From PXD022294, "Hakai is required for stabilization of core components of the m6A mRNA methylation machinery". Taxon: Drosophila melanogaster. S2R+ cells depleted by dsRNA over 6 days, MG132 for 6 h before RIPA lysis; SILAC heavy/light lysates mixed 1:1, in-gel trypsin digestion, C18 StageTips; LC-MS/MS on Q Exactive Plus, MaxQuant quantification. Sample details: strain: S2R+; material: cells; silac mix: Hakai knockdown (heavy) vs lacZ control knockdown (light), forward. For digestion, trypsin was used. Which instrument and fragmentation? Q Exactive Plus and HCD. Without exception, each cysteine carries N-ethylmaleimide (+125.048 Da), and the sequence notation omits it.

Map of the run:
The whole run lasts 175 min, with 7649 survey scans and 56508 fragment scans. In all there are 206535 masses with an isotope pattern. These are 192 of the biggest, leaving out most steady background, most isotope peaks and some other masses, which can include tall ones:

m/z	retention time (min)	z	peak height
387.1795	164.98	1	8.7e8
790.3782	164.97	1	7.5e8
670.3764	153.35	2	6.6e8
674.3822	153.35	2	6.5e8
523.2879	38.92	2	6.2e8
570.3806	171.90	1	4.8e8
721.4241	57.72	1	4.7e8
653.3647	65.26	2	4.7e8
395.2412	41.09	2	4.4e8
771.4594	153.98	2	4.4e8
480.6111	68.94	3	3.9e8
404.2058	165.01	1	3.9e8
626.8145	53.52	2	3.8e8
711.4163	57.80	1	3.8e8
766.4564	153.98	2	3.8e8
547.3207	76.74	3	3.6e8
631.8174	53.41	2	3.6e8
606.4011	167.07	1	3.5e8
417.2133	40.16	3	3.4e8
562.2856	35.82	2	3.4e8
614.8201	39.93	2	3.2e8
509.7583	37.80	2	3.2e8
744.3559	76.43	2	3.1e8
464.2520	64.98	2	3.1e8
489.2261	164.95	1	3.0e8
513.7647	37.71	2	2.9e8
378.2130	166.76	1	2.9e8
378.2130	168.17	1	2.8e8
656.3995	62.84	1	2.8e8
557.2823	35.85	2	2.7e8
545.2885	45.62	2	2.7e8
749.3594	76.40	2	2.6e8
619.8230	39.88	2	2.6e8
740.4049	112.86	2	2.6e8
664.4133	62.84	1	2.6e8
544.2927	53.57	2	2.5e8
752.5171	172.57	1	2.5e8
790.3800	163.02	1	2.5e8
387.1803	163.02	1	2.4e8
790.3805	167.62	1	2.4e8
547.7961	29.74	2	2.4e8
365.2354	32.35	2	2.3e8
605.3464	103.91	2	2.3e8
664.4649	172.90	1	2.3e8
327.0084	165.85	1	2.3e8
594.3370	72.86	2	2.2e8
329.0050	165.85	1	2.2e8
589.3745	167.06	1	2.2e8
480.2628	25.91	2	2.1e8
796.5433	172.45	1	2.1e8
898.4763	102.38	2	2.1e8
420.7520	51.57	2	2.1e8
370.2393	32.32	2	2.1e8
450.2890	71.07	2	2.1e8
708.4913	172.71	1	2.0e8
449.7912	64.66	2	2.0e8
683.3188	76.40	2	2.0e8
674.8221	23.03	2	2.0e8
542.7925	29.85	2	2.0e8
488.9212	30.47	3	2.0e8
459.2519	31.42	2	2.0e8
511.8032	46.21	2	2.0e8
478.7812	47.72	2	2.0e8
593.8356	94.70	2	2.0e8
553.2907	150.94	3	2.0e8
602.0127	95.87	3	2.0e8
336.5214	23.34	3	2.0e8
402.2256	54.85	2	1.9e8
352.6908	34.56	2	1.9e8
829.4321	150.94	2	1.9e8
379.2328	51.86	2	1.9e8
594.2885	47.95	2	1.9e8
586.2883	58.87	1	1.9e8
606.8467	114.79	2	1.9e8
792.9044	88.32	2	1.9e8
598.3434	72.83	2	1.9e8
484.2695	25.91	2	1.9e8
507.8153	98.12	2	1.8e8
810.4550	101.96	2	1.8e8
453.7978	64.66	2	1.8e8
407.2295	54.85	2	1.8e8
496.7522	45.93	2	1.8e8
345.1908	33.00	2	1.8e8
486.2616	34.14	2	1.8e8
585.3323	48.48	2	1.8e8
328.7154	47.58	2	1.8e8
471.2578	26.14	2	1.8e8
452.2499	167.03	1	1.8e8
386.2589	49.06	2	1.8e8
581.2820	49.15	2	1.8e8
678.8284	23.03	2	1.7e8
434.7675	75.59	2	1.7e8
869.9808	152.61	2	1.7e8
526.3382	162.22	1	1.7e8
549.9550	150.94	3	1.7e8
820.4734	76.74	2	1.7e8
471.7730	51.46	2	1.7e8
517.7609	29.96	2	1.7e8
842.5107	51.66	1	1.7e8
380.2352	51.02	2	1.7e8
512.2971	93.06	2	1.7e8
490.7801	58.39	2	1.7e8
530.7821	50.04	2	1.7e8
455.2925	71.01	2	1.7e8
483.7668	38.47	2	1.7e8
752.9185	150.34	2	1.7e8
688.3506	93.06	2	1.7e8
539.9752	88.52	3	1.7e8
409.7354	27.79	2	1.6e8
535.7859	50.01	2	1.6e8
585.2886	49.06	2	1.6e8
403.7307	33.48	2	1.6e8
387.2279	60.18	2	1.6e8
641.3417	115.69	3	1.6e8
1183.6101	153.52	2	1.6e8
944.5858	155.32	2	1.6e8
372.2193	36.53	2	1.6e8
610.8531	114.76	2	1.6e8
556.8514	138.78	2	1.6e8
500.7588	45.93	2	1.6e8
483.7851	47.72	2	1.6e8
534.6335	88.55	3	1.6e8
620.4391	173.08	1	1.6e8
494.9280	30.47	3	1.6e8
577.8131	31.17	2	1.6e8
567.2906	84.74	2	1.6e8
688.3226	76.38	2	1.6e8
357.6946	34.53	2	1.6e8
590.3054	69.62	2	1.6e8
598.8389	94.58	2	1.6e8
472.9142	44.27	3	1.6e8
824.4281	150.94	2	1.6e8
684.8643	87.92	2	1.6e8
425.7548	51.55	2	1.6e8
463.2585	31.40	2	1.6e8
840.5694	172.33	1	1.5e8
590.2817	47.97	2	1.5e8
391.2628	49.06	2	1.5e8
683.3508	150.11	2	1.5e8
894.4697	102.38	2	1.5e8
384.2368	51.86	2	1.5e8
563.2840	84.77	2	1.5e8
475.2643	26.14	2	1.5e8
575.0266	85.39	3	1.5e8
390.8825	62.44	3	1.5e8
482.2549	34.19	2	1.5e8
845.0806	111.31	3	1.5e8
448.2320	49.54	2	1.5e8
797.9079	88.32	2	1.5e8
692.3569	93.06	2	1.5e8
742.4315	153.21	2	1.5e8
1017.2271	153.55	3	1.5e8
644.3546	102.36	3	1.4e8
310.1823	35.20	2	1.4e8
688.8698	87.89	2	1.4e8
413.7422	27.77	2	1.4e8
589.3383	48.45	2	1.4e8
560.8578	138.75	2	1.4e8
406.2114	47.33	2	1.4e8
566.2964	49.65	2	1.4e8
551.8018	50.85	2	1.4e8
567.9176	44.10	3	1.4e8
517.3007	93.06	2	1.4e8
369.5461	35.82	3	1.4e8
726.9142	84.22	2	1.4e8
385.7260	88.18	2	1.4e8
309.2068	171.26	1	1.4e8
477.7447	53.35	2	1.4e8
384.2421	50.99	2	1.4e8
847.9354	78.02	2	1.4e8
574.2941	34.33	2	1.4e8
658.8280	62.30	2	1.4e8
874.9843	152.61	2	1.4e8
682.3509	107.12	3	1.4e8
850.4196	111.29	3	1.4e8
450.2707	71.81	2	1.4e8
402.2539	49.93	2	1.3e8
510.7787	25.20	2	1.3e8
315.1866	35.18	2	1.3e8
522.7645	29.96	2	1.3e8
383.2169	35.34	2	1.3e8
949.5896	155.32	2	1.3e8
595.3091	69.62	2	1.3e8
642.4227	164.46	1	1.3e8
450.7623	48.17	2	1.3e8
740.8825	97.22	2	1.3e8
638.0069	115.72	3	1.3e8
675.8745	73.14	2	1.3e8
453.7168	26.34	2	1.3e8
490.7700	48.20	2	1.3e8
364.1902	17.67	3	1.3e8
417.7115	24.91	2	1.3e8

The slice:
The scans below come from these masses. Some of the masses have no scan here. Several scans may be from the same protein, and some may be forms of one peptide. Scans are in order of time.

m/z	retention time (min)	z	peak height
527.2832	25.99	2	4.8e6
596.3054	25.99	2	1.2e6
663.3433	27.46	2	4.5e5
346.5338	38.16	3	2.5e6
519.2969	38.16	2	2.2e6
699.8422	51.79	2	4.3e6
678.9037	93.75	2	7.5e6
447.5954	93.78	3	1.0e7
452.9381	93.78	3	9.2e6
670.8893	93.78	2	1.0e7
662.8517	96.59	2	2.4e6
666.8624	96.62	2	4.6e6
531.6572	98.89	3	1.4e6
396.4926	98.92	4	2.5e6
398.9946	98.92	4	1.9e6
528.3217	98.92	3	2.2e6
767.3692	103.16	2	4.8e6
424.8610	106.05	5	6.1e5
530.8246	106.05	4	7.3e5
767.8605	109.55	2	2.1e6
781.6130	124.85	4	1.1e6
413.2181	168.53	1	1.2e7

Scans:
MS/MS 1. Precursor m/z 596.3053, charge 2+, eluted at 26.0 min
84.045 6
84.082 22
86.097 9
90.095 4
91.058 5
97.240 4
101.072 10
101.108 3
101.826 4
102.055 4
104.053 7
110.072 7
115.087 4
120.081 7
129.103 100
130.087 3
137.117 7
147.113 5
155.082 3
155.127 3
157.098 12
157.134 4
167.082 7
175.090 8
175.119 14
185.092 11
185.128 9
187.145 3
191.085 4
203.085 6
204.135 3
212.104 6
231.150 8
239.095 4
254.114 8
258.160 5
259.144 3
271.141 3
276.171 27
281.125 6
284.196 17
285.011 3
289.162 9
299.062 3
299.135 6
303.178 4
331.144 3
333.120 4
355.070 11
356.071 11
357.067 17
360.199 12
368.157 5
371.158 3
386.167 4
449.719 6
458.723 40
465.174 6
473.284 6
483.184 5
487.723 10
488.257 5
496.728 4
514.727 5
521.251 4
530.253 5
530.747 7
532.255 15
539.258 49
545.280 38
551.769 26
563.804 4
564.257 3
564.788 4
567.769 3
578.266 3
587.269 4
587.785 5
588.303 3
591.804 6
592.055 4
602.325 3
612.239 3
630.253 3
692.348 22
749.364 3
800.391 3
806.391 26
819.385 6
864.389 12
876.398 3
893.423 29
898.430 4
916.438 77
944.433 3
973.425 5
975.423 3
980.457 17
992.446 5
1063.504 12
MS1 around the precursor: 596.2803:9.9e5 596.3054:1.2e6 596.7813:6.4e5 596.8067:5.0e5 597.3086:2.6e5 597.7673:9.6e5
Ion assignments:
| m/z | ion |
|---|---|
| 129.103 | y1-H2O |
| 916.438 | y10 |
| 458.723 | y10++ |
| 276.171 | b2 |
| 84.082 | Imm-K-NH3 |
| 532.255 | y11++ |
| 1063.504 | y11 |
| 120.081 | Imm-F |
| 819.385 | y9 |
| 449.719 | y10-H2O++ |
| 147.113 | y1 |
| 258.160 | b2-H2O |
| 587.785 | parent-NH3++ |
| 898.430 | y10-H2O |
| 259.144 | b2-NH3 |
| 130.087 | y1-NH3 |
| 204.135 | y2 |
| 101.108 | a1 |
| 371.158 | int PGTD |
Peptide candidates:
1. KFPGTDSGPTGK (confidence 80%)
From: Set1/Ash2 histone methyltransferase complex subunit ASH2 (ash2, Q94545), if the peptide is right
Probable second peptide in the scan: GGPSSNFGQANR, charge 2, m/z 596.28; its peaks: y1 175.119, b3 212.104, y2 289.162, b4 299.135, y3 360.199, b5 386.167, y4 488.257, y5 545.280, y6 692.348, y7 806.391, y8 893.423, y9 980.457

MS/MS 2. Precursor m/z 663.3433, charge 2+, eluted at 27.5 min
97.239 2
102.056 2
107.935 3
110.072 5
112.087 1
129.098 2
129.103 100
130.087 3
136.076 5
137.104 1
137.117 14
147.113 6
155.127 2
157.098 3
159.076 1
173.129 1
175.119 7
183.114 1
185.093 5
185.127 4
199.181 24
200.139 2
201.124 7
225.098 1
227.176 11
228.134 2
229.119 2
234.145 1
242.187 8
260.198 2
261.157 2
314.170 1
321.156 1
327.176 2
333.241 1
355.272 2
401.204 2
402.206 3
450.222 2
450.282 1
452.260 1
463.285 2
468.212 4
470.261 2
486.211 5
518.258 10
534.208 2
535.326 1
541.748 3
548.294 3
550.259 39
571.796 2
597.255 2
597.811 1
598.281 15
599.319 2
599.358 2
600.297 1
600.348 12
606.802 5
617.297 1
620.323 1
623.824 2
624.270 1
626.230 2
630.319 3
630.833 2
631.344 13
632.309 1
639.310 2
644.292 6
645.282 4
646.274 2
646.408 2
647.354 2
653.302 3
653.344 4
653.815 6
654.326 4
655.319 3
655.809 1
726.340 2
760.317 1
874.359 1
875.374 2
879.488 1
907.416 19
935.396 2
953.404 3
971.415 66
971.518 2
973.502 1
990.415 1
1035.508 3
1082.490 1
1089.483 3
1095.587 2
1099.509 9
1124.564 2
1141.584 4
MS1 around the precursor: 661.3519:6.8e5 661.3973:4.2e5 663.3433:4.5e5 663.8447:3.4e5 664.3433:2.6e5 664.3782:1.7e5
Ion assignments:
| m/z | ion |
|---|---|
| 129.103 | y1-H2O |
| 971.415 | y8 |
| 550.259 | y9++ |
| 199.181 | a2 |
| 907.416 | y8-CH4SO |
| 598.281 | y10-NH3++ |
| 631.344 | parent-CH4SO++ |
| 227.176 | b2 |
| 518.258 | y9-CH4SO++ |
| 1099.509 | y9 |
| 147.113 | y1 |
| 486.211 | y8++ |
| 606.802 | y10++ |
| 136.076 | Imm-Y |
| 468.212 | y4 |
| 1035.508 | y9-CH4SO |
| 541.748 | y9-NH3++ |
| 953.404 | y8-H2O |
| 130.087 | y1-NH3 |
| 597.255 | y5 |
| 102.056 | Imm-E |
| 355.272 | b3 |
| 234.145 | y2 |
| 760.317 | y6 |
| 874.359 | y7 |
| 1082.490 | y9-NH3 |
Peptide candidates:
1. IIKPNYESM[+15.9949]SK (confidence 99%)
From: Set1/Ash2 histone methyltransferase complex subunit ASH2 (ash2, Q94545)

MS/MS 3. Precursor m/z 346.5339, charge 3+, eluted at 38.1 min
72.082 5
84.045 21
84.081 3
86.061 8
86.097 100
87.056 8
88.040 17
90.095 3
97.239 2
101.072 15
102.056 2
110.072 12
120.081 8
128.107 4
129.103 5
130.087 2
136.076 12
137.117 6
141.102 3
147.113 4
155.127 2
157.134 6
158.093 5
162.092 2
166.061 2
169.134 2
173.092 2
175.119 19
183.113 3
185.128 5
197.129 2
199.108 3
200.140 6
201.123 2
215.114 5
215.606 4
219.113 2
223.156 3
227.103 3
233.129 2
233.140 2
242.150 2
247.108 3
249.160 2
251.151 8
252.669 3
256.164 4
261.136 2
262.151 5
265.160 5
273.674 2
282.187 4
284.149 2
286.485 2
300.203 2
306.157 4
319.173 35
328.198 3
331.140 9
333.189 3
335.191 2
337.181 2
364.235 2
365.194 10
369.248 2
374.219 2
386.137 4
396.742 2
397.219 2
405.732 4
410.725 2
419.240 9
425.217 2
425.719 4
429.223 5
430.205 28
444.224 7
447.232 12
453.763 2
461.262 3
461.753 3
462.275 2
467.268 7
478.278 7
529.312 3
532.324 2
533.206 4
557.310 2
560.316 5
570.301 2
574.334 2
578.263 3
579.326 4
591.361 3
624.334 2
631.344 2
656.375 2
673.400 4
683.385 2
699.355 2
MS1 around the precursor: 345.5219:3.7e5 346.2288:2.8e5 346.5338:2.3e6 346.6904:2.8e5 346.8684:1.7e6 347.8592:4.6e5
Ion assignments:
| m/z | ion |
|---|---|
| 86.097 | Imm-L/I |
| 319.173 | y3 |
| 430.205 | y4-NH3 |
| 84.045 | Imm-Q-NH3 |
| 175.119 | y1 |
| 101.072 | Imm-Q |
| 447.232 | y4 |
| 110.072 | Imm-H |
| 365.194 | b3 |
| 87.056 | a1 |
| 251.151 | int LH |
| 478.278 | b4 |
| 200.140 | a2 |
| 560.316 | y5 |
| 429.223 | y4-H2O |
| 215.114 | y4-H2O++ |
| 158.093 | y1-NH3 |
| 262.151 | y2 |
| 673.400 | y6 |
| 215.606 | y4-NH3++ |
| 405.732 | y7++ |
| 223.156 | int LH-CO |
| 591.361 | b5 |
| 328.198 | y6-H2O++ |
| 364.235 | int LHI |
| 242.150 | int LQ |
| 462.275 | y8++ |
| 574.334 | b5-NH3 |
| 656.375 | y6-NH3 |
| 397.219 | y7-NH3++ |
| 453.763 | y8-NH3++ |
Peptide candidates:
1. NLHILQGSR (confidence 99%)
From: Set1/Ash2 histone methyltransferase complex subunit ASH2 (ash2, Q94545)

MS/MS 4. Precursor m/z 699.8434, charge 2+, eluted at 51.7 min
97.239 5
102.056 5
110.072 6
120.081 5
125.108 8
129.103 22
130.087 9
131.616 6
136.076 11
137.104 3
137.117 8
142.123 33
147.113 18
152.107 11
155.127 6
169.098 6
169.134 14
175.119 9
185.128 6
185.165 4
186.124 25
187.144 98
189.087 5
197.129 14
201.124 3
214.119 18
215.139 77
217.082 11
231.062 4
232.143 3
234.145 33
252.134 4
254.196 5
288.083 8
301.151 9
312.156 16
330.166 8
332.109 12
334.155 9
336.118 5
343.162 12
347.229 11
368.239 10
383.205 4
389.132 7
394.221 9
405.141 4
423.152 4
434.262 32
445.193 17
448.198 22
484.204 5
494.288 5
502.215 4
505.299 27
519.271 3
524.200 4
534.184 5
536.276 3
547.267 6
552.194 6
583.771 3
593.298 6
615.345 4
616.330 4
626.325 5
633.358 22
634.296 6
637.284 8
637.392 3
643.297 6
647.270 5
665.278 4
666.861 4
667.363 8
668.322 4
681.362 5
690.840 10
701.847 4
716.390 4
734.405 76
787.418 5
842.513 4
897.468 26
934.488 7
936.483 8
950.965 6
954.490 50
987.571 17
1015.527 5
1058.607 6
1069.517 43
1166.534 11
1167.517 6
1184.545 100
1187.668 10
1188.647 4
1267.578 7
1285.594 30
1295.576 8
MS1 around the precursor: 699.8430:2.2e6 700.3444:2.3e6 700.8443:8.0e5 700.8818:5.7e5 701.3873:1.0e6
Ion assignments:
| m/z | ion |
|---|---|
| 1184.545 | y11 |
| 187.144 | a2 |
| 215.139 | b2 |
| 734.405 | y7 |
| 954.490 | y9 |
| 1069.517 | y10 |
| 234.145 | y2 |
| 434.262 | y4 |
| 1285.594 | y12 |
| 505.299 | y5 |
| 897.468 | y8 |
| 129.103 | y1-H2O |
| 633.358 | y6 |
| 147.113 | y1 |
| 445.193 | b4 |
| 312.156 | b3-H2O |
| 197.129 | b2-H2O |
| 332.109 | int TDD |
| 217.082 | int TD |
| 347.229 | y3 |
| 136.076 | Imm-Y |
| 1166.534 | y11-H2O |
| 690.840 | parent-H2O++ |
| 130.087 | y1-NH3 |
| 301.151 | int TQA |
| 330.166 | b3 |
| 936.483 | y9-H2O |
| 637.284 | a6 |
| 288.083 | int DDG |
| 389.132 | int TDDG |
| 1267.578 | y12-H2O |
| 634.296 | y12-H2O++ |
| 643.297 | y12++ |
| 1167.517 | y11-NH3 |
| 484.204 | b5-H2O |
| 189.087 | int TD-CO |
| 336.118 | int DGY |
| 647.270 | b6-H2O |
| 231.062 | int DD |
| 616.330 | y6-NH3 |
| 716.390 | y7-H2O |
| 665.278 | b6 |
| 502.215 | b5 |
| 615.345 | y6-H2O |
| 201.124 | int SL |
| 583.771 | y11-H2O++ |
Peptide candidates:
1. LTDDGYTQASLSK (confidence 99%)
From: Set1/Ash2 histone methyltransferase complex subunit ASH2 (ash2, Q94545)

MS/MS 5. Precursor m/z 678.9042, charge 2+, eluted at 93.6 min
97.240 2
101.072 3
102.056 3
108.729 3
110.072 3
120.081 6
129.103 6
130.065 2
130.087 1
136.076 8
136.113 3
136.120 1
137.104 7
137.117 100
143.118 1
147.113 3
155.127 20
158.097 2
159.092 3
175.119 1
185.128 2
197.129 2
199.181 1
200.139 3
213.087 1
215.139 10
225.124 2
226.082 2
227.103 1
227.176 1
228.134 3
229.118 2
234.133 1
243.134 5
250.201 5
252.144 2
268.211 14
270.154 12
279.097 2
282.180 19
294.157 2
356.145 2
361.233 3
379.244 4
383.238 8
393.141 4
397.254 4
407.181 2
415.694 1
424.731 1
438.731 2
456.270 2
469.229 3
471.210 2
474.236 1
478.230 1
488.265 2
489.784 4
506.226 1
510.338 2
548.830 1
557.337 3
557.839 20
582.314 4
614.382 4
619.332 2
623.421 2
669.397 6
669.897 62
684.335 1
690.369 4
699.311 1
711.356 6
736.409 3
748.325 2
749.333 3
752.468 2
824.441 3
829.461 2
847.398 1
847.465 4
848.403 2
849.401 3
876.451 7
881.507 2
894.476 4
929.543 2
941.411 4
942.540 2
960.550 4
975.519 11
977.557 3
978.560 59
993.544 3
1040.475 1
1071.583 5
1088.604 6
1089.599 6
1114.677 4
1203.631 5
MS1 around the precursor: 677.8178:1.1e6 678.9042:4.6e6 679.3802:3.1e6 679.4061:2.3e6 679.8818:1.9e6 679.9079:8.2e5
Ion assignments:
| m/z | ion |
|---|---|
| 137.117 | y1-H2O |
| 669.897 | parent-H2O++ |
| 978.560 | y8 |
| 557.839 | y9++ |
| 155.127 | y1 |
| 268.211 | y2 |
| 215.139 | a2 |
| 1089.599 | b9 |
| 711.356 | int PEELIE |
| 250.201 | y2-H2O |
| 1071.583 | b9-H2O |
| 243.134 | b2 |
| 489.784 | y8++ |
| 379.244 | b3 |
| 847.465 | b7 |
| 1114.677 | y9 |
| 397.254 | y3 |
| 582.314 | int PEELI |
| 614.382 | y10++ |
| 960.550 | b8 |
| 102.056 | a1 |
| 361.233 | b3-H2O |
| 469.229 | int PEEL |
| 752.468 | y6 |
| 942.540 | b8-H2O |
| 623.421 | y5 |
| 829.461 | b7-H2O |
| 356.145 | int PEE |
| 225.124 | b2-H2O |
| 510.338 | y4 |
| 881.507 | y7 |
| 227.176 | int LI |
| 199.181 | int LI-CO |
| 548.830 | y9-H2O++ |
| 227.103 | int PE |
Peptide candidates:
1. ELK[+8.0142]PEELIEIK[+8.0142] (confidence 99%)
From: Pre-mRNA-processing factor 19 (Prp19, Q7KLW9)

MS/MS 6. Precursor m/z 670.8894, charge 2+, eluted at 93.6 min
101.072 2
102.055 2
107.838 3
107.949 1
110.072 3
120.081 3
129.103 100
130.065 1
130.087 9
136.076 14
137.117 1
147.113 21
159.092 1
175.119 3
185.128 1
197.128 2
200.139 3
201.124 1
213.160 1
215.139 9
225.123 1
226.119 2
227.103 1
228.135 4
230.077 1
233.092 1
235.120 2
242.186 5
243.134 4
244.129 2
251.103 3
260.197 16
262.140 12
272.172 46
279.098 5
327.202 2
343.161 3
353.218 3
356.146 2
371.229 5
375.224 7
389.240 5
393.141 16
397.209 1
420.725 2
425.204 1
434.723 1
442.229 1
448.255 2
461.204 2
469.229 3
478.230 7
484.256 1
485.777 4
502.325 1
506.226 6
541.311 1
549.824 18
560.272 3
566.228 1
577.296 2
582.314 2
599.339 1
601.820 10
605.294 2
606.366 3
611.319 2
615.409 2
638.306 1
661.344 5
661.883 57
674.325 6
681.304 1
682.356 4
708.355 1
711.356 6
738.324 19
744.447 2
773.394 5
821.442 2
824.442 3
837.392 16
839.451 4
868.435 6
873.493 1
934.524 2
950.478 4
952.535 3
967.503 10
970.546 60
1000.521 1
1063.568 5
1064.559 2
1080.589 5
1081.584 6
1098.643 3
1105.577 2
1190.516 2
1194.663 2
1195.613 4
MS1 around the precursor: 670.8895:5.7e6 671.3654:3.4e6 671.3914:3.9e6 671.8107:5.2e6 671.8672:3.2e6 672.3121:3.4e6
Compared with scan 5, the neutral mass is about 16.03 Da lighter. Shared peaks include scan 5's b2. Moved by the same mass, divided by the ion's charge: that scan's y9 to 1098.643, y9++ to 549.824, y10++ to 606.366.
Ion assignments:
| m/z | ion |
|---|---|
| 129.103 | y1-H2O |
| 970.546 | y8 |
| 661.883 | parent-H2O++ |
| 147.113 | y1 |
| 549.824 | y9++ |
| 260.197 | y2 |
| 215.139 | a2 |
| 130.087 | y1-NH3 |
| 711.356 | int PEELIE |
| 1081.584 | b9 |
| 242.186 | y2-H2O |
| 389.240 | y3 |
| 1063.568 | b9-H2O |
| 371.229 | b3 |
| 243.134 | b2 |
| 485.777 | y8++ |
| 839.451 | b7 |
| 606.366 | y10++ |
| 1098.643 | y9 |
| 469.229 | int PEEL |
| 353.218 | b3-H2O |
| 952.535 | b8 |
| 102.055 | a1 |
| 934.524 | b8-H2O |
| 582.314 | int PEELI |
| 615.409 | y5 |
| 744.447 | y6 |
| 1064.559 | b9-NH3 |
| 356.146 | int PEE |
| 821.442 | b7-H2O |
| 1194.663 | b10 |
| 502.325 | y4 |
| 541.311 | y9-NH3++ |
| 225.123 | b2-H2O |
| 708.355 | b6-H2O |
| 873.493 | y7 |
Peptide candidates:
1. ELKPEELIEIK (confidence 99%)
From: Pre-mRNA-processing factor 19 (Prp19, Q7KLW9)
Probable second peptide in the scan: YDNLVGM[+15.9949]FDPR, charge 2, m/z 671.81; its peaks: y1 175.119, y2 272.172, b2 279.098, b3 393.141, b4 506.226, b5 605.294, y5 681.304, y6 738.324, y7 837.392, y8 950.478

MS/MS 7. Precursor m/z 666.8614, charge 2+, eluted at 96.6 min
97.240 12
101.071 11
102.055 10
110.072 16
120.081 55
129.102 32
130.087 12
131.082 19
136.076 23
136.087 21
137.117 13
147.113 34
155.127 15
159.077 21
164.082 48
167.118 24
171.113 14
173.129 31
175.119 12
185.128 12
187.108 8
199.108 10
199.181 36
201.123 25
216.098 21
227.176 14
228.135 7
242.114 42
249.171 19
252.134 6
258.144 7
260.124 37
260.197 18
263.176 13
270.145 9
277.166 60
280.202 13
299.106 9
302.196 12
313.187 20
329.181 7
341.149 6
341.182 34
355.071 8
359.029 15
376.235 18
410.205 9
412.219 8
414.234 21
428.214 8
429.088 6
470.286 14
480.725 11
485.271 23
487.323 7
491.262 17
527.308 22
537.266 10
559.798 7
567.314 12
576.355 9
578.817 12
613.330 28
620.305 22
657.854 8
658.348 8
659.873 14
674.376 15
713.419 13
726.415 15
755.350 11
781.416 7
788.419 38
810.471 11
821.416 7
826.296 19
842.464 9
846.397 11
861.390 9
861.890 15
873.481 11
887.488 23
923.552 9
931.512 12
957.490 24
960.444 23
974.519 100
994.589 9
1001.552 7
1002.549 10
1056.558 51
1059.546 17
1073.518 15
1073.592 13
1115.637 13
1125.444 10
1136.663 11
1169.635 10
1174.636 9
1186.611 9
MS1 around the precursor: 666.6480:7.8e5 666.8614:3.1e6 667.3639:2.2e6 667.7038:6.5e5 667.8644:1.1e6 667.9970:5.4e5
Ion assignments:
| m/z | ion |
|---|---|
| 974.519 | y9 |
| 120.081 | Imm-F |
| 1056.558 | y10-NH3 |
| 242.114 | b3-H2O |
| 788.419 | y7 |
| 260.124 | b3 |
| 341.182 | b4-H2O |
| 957.490 | y9-NH3 |
| 887.488 | y8 |
| 527.308 | y5 |
| 159.077 | b2 |
| 131.082 | a2 |
| 674.376 | y6 |
| 155.127 | y1 |
| 470.286 | y4 |
| 1073.592 | y10 |
| 137.117 | y1-H2O |
| 302.196 | y2 |
| 578.817 | y11-H2O++ |
| 846.397 | b9-NH3 |
| 1174.636 | y11 |
| 658.348 | parent-NH3++ |
| 428.214 | b5-H2O |
| 657.854 | parent-H2O++ |
| 329.181 | y6-NH3++ |
Peptide candidates:
1. SATVSVNFGPAFK[+8.0142] (confidence 90%)
From: Set1/Ash2 histone methyltransferase complex subunit ASH2 (ash2, Q94545)

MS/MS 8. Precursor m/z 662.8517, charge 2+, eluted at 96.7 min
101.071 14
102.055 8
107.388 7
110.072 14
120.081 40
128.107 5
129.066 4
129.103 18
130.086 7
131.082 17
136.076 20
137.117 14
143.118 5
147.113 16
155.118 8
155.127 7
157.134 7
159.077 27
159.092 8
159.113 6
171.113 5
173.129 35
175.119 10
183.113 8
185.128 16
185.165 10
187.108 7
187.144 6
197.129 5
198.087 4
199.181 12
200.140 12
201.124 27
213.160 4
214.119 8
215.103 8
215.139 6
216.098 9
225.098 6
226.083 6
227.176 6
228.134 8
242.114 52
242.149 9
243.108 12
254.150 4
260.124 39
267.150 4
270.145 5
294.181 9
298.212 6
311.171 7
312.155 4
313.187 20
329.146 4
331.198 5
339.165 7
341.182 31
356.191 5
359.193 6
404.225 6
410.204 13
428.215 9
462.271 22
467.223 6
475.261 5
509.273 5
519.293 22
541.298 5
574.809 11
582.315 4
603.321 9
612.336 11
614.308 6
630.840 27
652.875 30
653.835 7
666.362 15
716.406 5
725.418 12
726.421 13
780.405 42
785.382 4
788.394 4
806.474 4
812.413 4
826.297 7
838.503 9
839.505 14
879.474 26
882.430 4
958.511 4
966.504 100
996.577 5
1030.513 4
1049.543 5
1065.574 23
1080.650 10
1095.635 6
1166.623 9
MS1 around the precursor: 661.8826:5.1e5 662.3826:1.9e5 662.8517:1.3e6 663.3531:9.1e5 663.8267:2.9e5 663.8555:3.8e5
Relative to scan 7, this peptide measures about 8.02 Da lighter. The peaks in common include scan 7's b2 and b3. Moved by the same mass: that scan's y1 to 147.113, y2 to 294.181, y4 to 462.271, y5 to 519.293, y6 to 666.362.
Ion assignments:
| m/z | ion |
|---|---|
| 966.504 | y9 |
| 242.114 | b3-H2O |
| 780.405 | y7 |
| 120.081 | Imm-F |
| 260.124 | b3 |
| 173.129 | int TV-CO |
| 341.182 | b4-H2O |
| 159.077 | b2 |
| 201.124 | int TV |
| 879.474 | y8 |
| 1065.574 | y10 |
| 519.293 | y5 |
| 462.271 | y4 |
| 129.103 | y1-H2O |
| 131.082 | a2 |
| 147.113 | y1 |
| 666.362 | y6 |
| 574.809 | y11-H2O++ |
| 294.181 | y2 |
| 428.215 | b5-H2O |
| 1166.623 | y11 |
| 214.119 | int VN |
| 183.113 | int TV-H2O |
| 130.086 | y1-NH3 |
| 187.108 | int VS |
| 159.113 | int VS-CO |
| 359.193 | b4 |
| 331.198 | a4 |
| 788.394 | b8-H2O |
Peptide candidates:
1. SATVSVNFGPAFK (confidence 99%)
From: Set1/Ash2 histone methyltransferase complex subunit ASH2 (ash2, Q94545)

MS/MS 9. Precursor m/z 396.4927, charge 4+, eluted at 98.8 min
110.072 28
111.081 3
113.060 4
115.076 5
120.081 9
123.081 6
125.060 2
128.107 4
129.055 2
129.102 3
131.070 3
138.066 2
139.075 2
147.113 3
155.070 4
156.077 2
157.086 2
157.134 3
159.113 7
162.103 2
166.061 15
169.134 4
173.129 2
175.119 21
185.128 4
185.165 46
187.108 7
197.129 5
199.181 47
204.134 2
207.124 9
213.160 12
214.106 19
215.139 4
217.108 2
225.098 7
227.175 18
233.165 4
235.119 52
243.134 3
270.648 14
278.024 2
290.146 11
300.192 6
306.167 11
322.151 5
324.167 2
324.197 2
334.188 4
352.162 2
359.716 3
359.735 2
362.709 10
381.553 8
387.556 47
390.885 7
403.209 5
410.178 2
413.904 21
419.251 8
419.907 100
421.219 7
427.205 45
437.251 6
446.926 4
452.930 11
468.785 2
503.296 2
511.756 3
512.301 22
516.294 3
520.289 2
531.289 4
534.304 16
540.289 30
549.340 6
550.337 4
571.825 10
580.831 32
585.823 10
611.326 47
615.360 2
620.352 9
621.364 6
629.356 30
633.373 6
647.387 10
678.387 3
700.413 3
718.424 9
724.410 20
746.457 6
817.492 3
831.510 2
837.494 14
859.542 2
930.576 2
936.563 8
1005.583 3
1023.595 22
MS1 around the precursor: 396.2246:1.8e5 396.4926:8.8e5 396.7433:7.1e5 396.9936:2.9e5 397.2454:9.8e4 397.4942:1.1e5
Ion assignments:
| m/z | ion |
|---|---|
| 419.907 | y11+++ |
| 235.119 | int PH |
| 611.326 | y5 |
| 199.181 | a2 |
| 387.556 | y10+++ |
| 185.165 | int LV-CO |
| 427.205 | y3 |
| 580.831 | y10++ |
| 629.356 | y11++ |
| 540.289 | y4 |
| 110.072 | Imm-H |
| 512.301 | y9++ |
| 1023.595 | y9 |
| 175.119 | y1 |
| 724.410 | y6 |
| 214.106 | y3++ |
| 227.175 | b2 |
| 534.304 | int PHSVL |
| 837.494 | y7 |
| 270.648 | y4++ |
| 213.160 | int LV |
| 290.146 | y2 |
| 452.930 | y12+++ |
| 306.167 | y5++ |
| 647.387 | b6 |
| 362.709 | y6++ |
| 571.825 | y10-H2O++ |
| 620.352 | y11-H2O++ |
| 207.124 | int PH-CO |
| 419.251 | y7++ |
| 936.563 | y8 |
| 225.098 | int HS |
| 421.219 | int VPHS |
| 187.108 | int SV |
| 159.113 | int SV-CO |
| 300.192 | int SVL |
| 746.457 | b7 |
| 437.251 | int HSVL |
| 197.129 | int VP |
| 322.151 | int PHS |
| 185.128 | int LA |
| 169.134 | int VP-CO |
| 334.188 | int VPH |
| 1005.583 | y9-H2O |
| 157.134 | int LA-CO |
| 324.167 | int HSV |
| 468.785 | y8++ |
| 859.542 | b8 |
| 324.197 | b6++ |
| 410.178 | y3-NH3 |
| 503.296 | y9-H2O++ |
Peptide candidates:
1. ILVPHSVLLALHDR (confidence 99%)
From: Set1/Ash2 histone methyltransferase complex subunit ASH2 (ash2, Q94545)

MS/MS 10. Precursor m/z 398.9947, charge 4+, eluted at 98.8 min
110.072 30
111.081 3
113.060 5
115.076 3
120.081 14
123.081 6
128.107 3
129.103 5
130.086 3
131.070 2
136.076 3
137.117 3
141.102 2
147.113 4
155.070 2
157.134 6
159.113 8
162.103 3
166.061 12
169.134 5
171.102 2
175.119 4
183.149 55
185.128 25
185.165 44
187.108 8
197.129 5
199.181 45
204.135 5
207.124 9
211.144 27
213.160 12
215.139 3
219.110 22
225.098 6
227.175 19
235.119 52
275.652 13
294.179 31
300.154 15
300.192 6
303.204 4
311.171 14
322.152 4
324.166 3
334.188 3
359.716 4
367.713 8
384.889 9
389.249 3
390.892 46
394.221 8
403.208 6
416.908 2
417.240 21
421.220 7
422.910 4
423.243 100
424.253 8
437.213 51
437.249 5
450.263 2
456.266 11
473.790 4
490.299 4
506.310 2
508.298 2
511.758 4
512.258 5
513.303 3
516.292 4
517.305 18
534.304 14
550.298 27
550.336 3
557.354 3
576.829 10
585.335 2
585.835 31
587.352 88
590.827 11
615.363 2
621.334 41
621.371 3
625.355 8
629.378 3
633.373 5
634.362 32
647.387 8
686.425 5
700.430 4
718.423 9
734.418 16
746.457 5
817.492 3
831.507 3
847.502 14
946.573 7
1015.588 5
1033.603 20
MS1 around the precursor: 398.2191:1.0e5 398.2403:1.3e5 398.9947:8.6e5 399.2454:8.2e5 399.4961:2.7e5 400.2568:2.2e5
Relative to scan 9, this peptide measures about 10.01 Da heavier. Recurring here: scan 9's b2, b6 and b7. Moved by the same mass, divided by the ion's charge: scan 9's y1 to 185.128, y2 to 300.154, y3 to 437.213, y3++ to 219.110, y4 to 550.298.
Ion assignments:
| m/z | ion |
|---|---|
| 423.243 | y11+++ |
| 235.119 | int PH |
| 437.213 | y3 |
| 390.892 | y10+++ |
| 199.181 | a2 |
| 185.165 | int LV-CO |
| 621.334 | y5 |
| 634.362 | y11++ |
| 585.835 | y10++ |
| 110.072 | Imm-H |
| 550.298 | y4 |
| 185.128 | y1 |
| 219.110 | y3++ |
| 1033.603 | y9 |
| 227.175 | b2 |
| 517.305 | y9++ |
| 734.418 | y6 |
| 300.154 | y2 |
| 847.502 | y7 |
| 311.171 | y5++ |
| 534.304 | int PHSVL |
| 275.652 | y4++ |
| 213.160 | int LV |
| 456.266 | y12+++ |
| 576.829 | y10-H2O++ |
| 207.124 | int PH-CO |
| 647.387 | b6 |
| 625.355 | y11-H2O++ |
| 187.108 | int SV |
| 424.253 | y7++ |
| 159.113 | int SV-CO |
| 367.713 | y6++ |
| 946.573 | y8 |
| 421.220 | int VPHS |
| 300.192 | int SVL |
| 225.098 | int HS |
| 437.249 | int HSVL |
| 1015.588 | y9-H2O |
| 746.457 | b7 |
| 169.134 | int VP-CO |
| 197.129 | int VP |
| 322.152 | int PHS |
| 473.790 | y8++ |
| 324.166 | int HSV |
| 334.188 | int VPH |
| 629.378 | b6-H2O |
| 508.298 | y9-H2O++ |
Peptide candidates:
1. ILVPHSVLLALHDR[+10.0083] (confidence 99%)
From: Set1/Ash2 histone methyltransferase complex subunit ASH2 (ash2, Q94545)

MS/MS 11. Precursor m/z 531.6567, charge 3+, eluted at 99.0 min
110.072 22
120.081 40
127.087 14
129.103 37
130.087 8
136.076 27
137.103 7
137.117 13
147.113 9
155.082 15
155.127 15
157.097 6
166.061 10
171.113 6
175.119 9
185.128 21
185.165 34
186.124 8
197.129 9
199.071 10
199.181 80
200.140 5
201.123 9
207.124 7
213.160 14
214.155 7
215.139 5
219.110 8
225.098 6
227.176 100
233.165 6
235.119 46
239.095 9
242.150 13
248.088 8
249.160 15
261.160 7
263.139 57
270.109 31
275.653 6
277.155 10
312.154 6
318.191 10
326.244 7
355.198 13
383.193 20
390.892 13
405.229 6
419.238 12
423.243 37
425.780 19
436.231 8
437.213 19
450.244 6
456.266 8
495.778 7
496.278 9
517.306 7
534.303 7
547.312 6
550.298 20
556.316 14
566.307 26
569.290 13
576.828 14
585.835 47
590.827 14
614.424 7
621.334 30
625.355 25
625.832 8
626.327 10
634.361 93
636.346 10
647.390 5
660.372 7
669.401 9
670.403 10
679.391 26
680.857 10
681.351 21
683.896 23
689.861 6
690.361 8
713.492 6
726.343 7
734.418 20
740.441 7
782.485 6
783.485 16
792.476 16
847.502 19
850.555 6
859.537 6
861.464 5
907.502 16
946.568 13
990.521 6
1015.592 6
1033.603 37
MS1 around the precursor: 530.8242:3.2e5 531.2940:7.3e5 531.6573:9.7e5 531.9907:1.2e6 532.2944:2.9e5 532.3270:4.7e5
Same neutral mass as scan 10, at another charge and at about the same time. The peaks in common include that scan's y7, y8, y9, y9++, y10++, y11++, y11+++ and y12+++.
Ion assignments:
| m/z | ion |
|---|---|
| 227.176 | b2 |
| 634.361 | y11++ |
| 199.181 | a2 |
| 585.835 | y10++ |
| 1033.603 | y9 |
| 423.243 | y11+++ |
| 621.334 | y5 |
| 625.355 | y11-H2O++ |
| 683.896 | y12++ |
| 110.072 | Imm-H |
| 185.128 | y1 |
| 550.298 | y4 |
| 734.418 | y6 |
| 437.213 | y3 |
| 847.502 | y7 |
| 576.828 | y10-H2O++ |
| 946.568 | y8 |
| 456.266 | y12+++ |
| 219.110 | y3++ |
| 534.303 | int PHSVL |
| 326.244 | b3 |
| 517.306 | y9++ |
| 740.441 | y13++ |
| 275.653 | y4++ |
| 1015.592 | y9-H2O |
| 859.537 | b8 |
| 647.390 | b6 |
Peptide candidates:
1. ILVPHSVLLALHDR[+10.0083] (confidence 99%)
From: Set1/Ash2 histone methyltransferase complex subunit ASH2 (ash2, Q94545)

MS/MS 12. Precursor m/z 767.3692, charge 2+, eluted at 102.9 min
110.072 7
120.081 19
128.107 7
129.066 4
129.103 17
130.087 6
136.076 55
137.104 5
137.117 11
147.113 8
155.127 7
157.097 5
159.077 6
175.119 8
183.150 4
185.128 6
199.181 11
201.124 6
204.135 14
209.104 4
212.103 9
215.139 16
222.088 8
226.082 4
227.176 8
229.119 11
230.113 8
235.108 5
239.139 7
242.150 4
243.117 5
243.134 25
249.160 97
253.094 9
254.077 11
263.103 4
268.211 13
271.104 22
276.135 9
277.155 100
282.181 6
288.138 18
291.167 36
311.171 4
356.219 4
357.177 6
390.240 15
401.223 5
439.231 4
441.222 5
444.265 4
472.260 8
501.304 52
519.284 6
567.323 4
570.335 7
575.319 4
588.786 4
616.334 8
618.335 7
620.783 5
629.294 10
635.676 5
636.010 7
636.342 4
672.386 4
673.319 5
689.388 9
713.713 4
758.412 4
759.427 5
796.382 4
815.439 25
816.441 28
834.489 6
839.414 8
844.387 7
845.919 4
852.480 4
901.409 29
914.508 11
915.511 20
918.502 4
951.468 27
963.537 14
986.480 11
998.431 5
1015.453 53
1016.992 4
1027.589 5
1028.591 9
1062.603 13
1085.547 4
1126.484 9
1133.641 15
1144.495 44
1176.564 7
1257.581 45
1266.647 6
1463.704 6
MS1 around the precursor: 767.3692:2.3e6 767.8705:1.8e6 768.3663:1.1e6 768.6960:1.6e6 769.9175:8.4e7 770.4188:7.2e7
Ion assignments:
| m/z | ion |
|---|---|
| 277.155 | b2 |
| 249.160 | a2 |
| 136.076 | Imm-Y |
| 1015.453 | y9 |
| 501.304 | y5 |
| 1257.581 | y11 |
| 1144.495 | y10 |
| 291.167 | y3 |
| 901.409 | y8 |
| 243.134 | int LE |
| 129.103 | y1-H2O |
| 215.139 | int LE-CO |
| 390.240 | b3 |
| 204.135 | y2 |
| 199.181 | int LL-CO |
| 629.294 | y11++ |
| 1126.484 | y10-H2O |
| 227.176 | int LL |
| 616.334 | y6 |
| 147.113 | y1 |
| 844.387 | y7 |
| 130.087 | y1-NH3 |
| 201.124 | int IS |
| 519.284 | b4 |
| 357.177 | int LEN |
| 998.431 | y9-NH3 |
| 673.319 | b6-NH3 |
| 620.783 | y11-NH3++ |
| 356.219 | int LLE |
Peptide candidates:
1. YLLENGCDPISGK (confidence 99%)
From: Pre-mRNA-processing factor 19 (Prp19, Q7KLW9)

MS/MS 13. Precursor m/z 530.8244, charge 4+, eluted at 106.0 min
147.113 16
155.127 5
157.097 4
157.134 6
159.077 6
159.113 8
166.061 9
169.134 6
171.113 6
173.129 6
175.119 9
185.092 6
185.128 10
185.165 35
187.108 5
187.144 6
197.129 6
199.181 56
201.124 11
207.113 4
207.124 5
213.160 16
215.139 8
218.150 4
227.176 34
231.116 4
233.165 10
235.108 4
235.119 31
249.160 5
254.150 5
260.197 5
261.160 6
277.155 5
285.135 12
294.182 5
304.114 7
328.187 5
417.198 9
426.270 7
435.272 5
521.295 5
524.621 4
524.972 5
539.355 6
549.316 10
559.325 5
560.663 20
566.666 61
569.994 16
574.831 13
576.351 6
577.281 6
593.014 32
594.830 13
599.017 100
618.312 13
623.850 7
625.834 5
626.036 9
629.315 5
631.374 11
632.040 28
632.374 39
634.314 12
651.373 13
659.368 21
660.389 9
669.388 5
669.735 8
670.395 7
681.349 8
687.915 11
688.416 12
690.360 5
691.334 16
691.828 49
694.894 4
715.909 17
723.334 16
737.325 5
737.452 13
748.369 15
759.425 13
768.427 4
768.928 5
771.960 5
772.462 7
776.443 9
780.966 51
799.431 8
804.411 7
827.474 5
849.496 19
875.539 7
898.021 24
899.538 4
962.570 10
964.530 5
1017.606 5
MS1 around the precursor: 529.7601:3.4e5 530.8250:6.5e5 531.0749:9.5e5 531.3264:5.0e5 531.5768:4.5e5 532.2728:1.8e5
Against scan 9, this peptide measures about 537.33 Da heavier. Recurring here: scan 9's b2. Moved by the same mass, divided by the ion's charge: scan 9's y2 to 827.474 (y7 here), y3 to 964.530 (y8 here), y5++ to 574.831 (y10++ here), y6++ to 631.374 (y11++ here), y7++ to 687.915 (y12++ here).
Ion assignments:
| m/z | ion |
|---|---|
| 599.017 | y16+++ |
| 566.666 | y15+++ |
| 199.181 | a2 |
| 780.966 | y14++ |
| 632.374 | y17+++ isotope |
| 227.176 | b2 |
| 632.040 | y17+++ |
| 898.021 | y16++ |
| 849.496 | y15++ |
| 147.113 | y1 |
| 737.452 | y13++ |
| 574.831 | y10++ |
| 688.416 | y12++ isotope |
| 631.374 | y11++ |
| 687.915 | y12++ |
| 669.735 | y18+++ |
| 772.462 | y14-H2O++ isotope |
| 260.197 | y2 |
| 435.272 | int LALH |
| 964.530 | y8 |
| 771.960 | y14-H2O++ |
| 827.474 | y7 |
Peptide candidates:
1. ILVPHSVLLALHDRAPQLK (confidence 99%)
From: Set1/Ash2 histone methyltransferase complex subunit ASH2 (ash2, Q94545)

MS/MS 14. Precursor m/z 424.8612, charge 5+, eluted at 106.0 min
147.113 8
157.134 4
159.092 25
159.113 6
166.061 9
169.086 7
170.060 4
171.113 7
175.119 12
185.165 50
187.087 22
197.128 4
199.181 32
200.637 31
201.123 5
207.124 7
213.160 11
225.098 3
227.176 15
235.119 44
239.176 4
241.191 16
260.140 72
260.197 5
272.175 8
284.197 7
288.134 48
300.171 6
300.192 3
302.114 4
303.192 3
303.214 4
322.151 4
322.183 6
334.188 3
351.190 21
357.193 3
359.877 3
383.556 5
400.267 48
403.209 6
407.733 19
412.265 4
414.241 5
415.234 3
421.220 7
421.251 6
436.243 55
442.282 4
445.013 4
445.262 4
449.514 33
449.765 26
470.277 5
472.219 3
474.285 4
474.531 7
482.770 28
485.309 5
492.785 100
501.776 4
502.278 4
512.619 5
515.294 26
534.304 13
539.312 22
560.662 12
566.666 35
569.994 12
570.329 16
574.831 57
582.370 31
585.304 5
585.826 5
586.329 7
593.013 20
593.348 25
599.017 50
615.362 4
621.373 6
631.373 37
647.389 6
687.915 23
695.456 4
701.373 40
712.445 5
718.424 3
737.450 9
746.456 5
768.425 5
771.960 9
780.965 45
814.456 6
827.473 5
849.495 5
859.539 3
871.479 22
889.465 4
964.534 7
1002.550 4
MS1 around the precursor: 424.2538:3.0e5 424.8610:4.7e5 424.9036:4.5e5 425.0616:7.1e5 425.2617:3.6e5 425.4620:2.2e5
The same neutral mass as scan 13, in a different charge state and at about the same time. Shared peaks include scan 13's y10++, y11++, y12++, y13++, y14++, y15++, y15+++ and y16+++.
Ion assignments:
| m/z | ion |
|---|---|
| 574.831 | y10++ |
| 599.017 | y16+++ |
| 780.965 | y14++ |
| 631.373 | y11++ |
| 566.666 | y15+++ |
| 199.181 | a2 |
| 482.770 | y8++ |
| 687.915 | y12++ |
| 539.312 | y9++ |
| 227.176 | b2 |
| 534.304 | int PHSVL |
| 771.960 | y14-H2O++ |
| 737.450 | y13++ |
| 147.113 | y1 |
| 421.220 | int VPHS |
| 964.534 | y8 |
| 421.251 | y11+++ |
| 647.389 | b6 |
| 322.183 | y8+++ |
| 712.445 | y6 |
| 260.197 | y2 |
| 849.495 | y15++ |
| 383.556 | y10+++ |
| 414.241 | y7++ |
| 827.473 | y7 |
| 746.456 | b7 |
| 470.277 | b13+++ |
| 485.309 | y4 |
| 322.151 | int PHS |
| 334.188 | int VPH |
| 300.192 | int SVL |
| 359.877 | y9+++ |
| 859.539 | b8 |
Peptide candidates:
1. ILVPHSVLLALHDRAPQLK (confidence 99%)
From: Set1/Ash2 histone methyltransferase complex subunit ASH2 (ash2, Q94545)
Probable second peptide in the scan: TWLGLWDPKR, charge 3, m/z 424.57; its peaks: y1 175.119, b2 288.134, y2 303.214, y3 400.267, y4 515.294, y5 701.373, y6 814.456, y7 871.479

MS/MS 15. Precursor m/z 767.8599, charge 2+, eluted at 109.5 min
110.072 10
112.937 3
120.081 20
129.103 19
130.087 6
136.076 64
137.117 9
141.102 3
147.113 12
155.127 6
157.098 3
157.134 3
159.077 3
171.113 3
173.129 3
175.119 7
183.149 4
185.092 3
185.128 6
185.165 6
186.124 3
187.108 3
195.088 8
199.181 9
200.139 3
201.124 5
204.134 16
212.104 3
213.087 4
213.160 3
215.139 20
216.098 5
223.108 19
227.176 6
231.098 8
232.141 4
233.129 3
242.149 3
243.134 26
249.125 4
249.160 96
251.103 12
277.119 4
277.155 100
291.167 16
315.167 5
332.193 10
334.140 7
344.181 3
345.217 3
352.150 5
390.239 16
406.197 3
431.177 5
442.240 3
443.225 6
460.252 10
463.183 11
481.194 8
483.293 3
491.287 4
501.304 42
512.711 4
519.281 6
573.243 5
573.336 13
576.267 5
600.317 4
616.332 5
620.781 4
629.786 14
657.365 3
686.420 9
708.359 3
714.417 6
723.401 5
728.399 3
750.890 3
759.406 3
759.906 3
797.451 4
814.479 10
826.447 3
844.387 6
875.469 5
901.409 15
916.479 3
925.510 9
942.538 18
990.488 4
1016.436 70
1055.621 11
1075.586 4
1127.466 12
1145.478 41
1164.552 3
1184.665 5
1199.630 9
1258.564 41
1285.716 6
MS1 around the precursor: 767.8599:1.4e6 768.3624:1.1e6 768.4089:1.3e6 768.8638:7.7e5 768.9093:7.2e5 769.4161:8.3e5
Compared with scan 12, the neutral mass is about 0.98 Da heavier. The peaks in common include that scan's b4, y1, y2, y3, y5, y6, y7 and y8. Shifted by that mass, divided by the ion's charge: that scan's y9 to 1016.436, y10 to 1145.478, y11 to 1258.564, y11++ to 629.786.
Ion assignments:
| m/z | ion |
|---|---|
| 277.155 | b2 |
| 249.160 | a2 |
| 1016.436 | y9 |
| 136.076 | Imm-Y |
| 501.304 | y5 |
| 1258.564 | y11 |
| 1145.478 | y10 |
| 243.134 | int LE |
| 215.139 | int LE-CO |
| 129.103 | y1-H2O |
| 291.167 | y3 |
| 390.239 | b3 |
| 204.134 | y2 |
| 901.409 | y8 |
| 629.786 | y11++ |
| 1127.466 | y10-H2O |
| 147.113 | y1 |
| 199.181 | int LL-CO |
| 519.281 | b4 |
| 130.087 | y1-NH3 |
| 227.176 | int LL |
| 844.387 | y7 |
| 573.243 | y10++ |
| 616.332 | y6 |
| 201.124 | int IS |
| 491.287 | a4 |
| 620.781 | y11-H2O++ |
| 213.087 | int DP |
| 185.092 | int DP-CO |
| 187.108 | y2-NH3 |
| 186.124 | y2-H2O |
| 173.129 | int IS-CO |
| 483.293 | y5-H2O |
Peptide candidates:
1. YLLEN[+0.9840]GCDPISGK (confidence 99%)
From: Pre-mRNA-processing factor 19 (Prp19, Q7KLW9)

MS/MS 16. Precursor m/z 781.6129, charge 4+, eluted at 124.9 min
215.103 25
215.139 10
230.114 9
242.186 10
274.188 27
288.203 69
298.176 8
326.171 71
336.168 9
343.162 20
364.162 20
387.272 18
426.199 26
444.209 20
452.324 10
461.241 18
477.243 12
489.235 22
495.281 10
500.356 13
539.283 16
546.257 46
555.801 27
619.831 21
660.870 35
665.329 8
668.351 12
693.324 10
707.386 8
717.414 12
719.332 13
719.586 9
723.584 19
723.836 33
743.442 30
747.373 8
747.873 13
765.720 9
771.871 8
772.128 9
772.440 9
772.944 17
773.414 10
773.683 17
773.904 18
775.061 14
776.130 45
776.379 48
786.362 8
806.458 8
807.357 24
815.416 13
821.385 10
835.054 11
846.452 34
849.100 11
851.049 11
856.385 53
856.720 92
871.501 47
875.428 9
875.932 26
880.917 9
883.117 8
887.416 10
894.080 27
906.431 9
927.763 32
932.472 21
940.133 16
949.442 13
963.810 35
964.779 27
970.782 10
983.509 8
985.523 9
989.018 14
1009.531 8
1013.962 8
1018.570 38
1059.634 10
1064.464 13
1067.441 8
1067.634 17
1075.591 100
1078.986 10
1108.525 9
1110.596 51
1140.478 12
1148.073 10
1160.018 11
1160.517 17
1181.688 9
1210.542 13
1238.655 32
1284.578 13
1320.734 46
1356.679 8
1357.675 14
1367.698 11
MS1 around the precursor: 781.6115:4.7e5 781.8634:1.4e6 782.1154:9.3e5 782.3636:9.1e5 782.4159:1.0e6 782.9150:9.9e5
Ion assignments:
| m/z | ion |
|---|---|
| 856.720 | y21+++ isotope |
| 288.203 | y2 |
| 856.385 | y21+++ |
| 927.763 | y23+++ |
| 894.080 | y22+++ |
| 426.199 | b4-H2O |
| 215.103 | b2 |
| 807.357 | y20+++ |
| 444.209 | b4 |
| 343.162 | b3 |
| 1160.517 | y19++ isotope |
| 773.683 | y19+++ |
| 539.283 | b5-H2O |
| 949.442 | y16++ |
| 815.416 | y6 |
| 1210.542 | y20++ |
| 719.332 | y18+++ |
| 668.351 | y5 |
| 1160.018 | y19++ |
| 985.523 | y8 |
| 880.917 | y15++ |
| 1013.962 | y17++ |
| 771.871 | y13-H2O++ |
Peptide candidates:
1. DVQTLFTYEEHAEHGAM[+15.9949]YGLFHQDLR (confidence 99%)
From: Set1/Ash2 histone methyltransferase complex subunit ASH2 (ash2, Q94545)

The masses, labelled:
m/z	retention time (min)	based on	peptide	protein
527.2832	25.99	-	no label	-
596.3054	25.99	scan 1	KFPGTDSGPTGK (uncertain)	ash2, if the peptide is right
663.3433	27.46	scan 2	IIKPNYESM[+15.9949]SK	ash2
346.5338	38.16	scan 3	NLHILQGSR	ash2
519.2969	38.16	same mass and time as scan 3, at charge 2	NLHILQGSR	ash2
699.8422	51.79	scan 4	LTDDGYTQASLSK	ash2
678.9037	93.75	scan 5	ELK[+8.0142]PEELIEIK[+8.0142]	Prp19
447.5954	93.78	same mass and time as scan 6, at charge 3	ELKPEELIEIK	Prp19
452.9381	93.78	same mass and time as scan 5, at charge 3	ELK[+8.0142]PEELIEIK[+8.0142]	Prp19
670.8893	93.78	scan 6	ELKPEELIEIK	Prp19
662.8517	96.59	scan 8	SATVSVNFGPAFK	ash2
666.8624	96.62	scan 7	SATVSVNFGPAFK[+8.0142]	ash2
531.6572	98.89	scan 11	ILVPHSVLLALHDR[+10.0083]	ash2
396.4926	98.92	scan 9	ILVPHSVLLALHDR	ash2
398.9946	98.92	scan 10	ILVPHSVLLALHDR[+10.0083]	ash2
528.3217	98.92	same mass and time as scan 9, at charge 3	ILVPHSVLLALHDR	ash2
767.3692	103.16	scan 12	YLLENGCDPISGK	Prp19
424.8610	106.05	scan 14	ILVPHSVLLALHDRAPQLK	ash2
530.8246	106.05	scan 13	ILVPHSVLLALHDRAPQLK	ash2
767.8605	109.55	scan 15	YLLEN[+0.9840]GCDPISGK	Prp19
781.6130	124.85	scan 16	DVQTLFTYEEHAEHGAM[+15.9949]YGLFHQDLR	ash2
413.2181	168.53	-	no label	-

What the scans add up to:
- Scans 2, 3, 4, 7, 8, 9, 10, 11, 13, 14 and 16: 7 peptides of Set1/Ash2 histone methyltransferase complex subunit ASH2 (ash2, Q94545). These scans cover residues 166-202, 208-220, 303-321, 459-467 and 498-510 of its 556 residues. Scan 1 may belong here too.
- Scans 5, 6, 12 and 15: 2 peptides of Pre-mRNA-processing factor 19 (Prp19, Q7KLW9). These scans cover residues 33-56 of its 505 residues.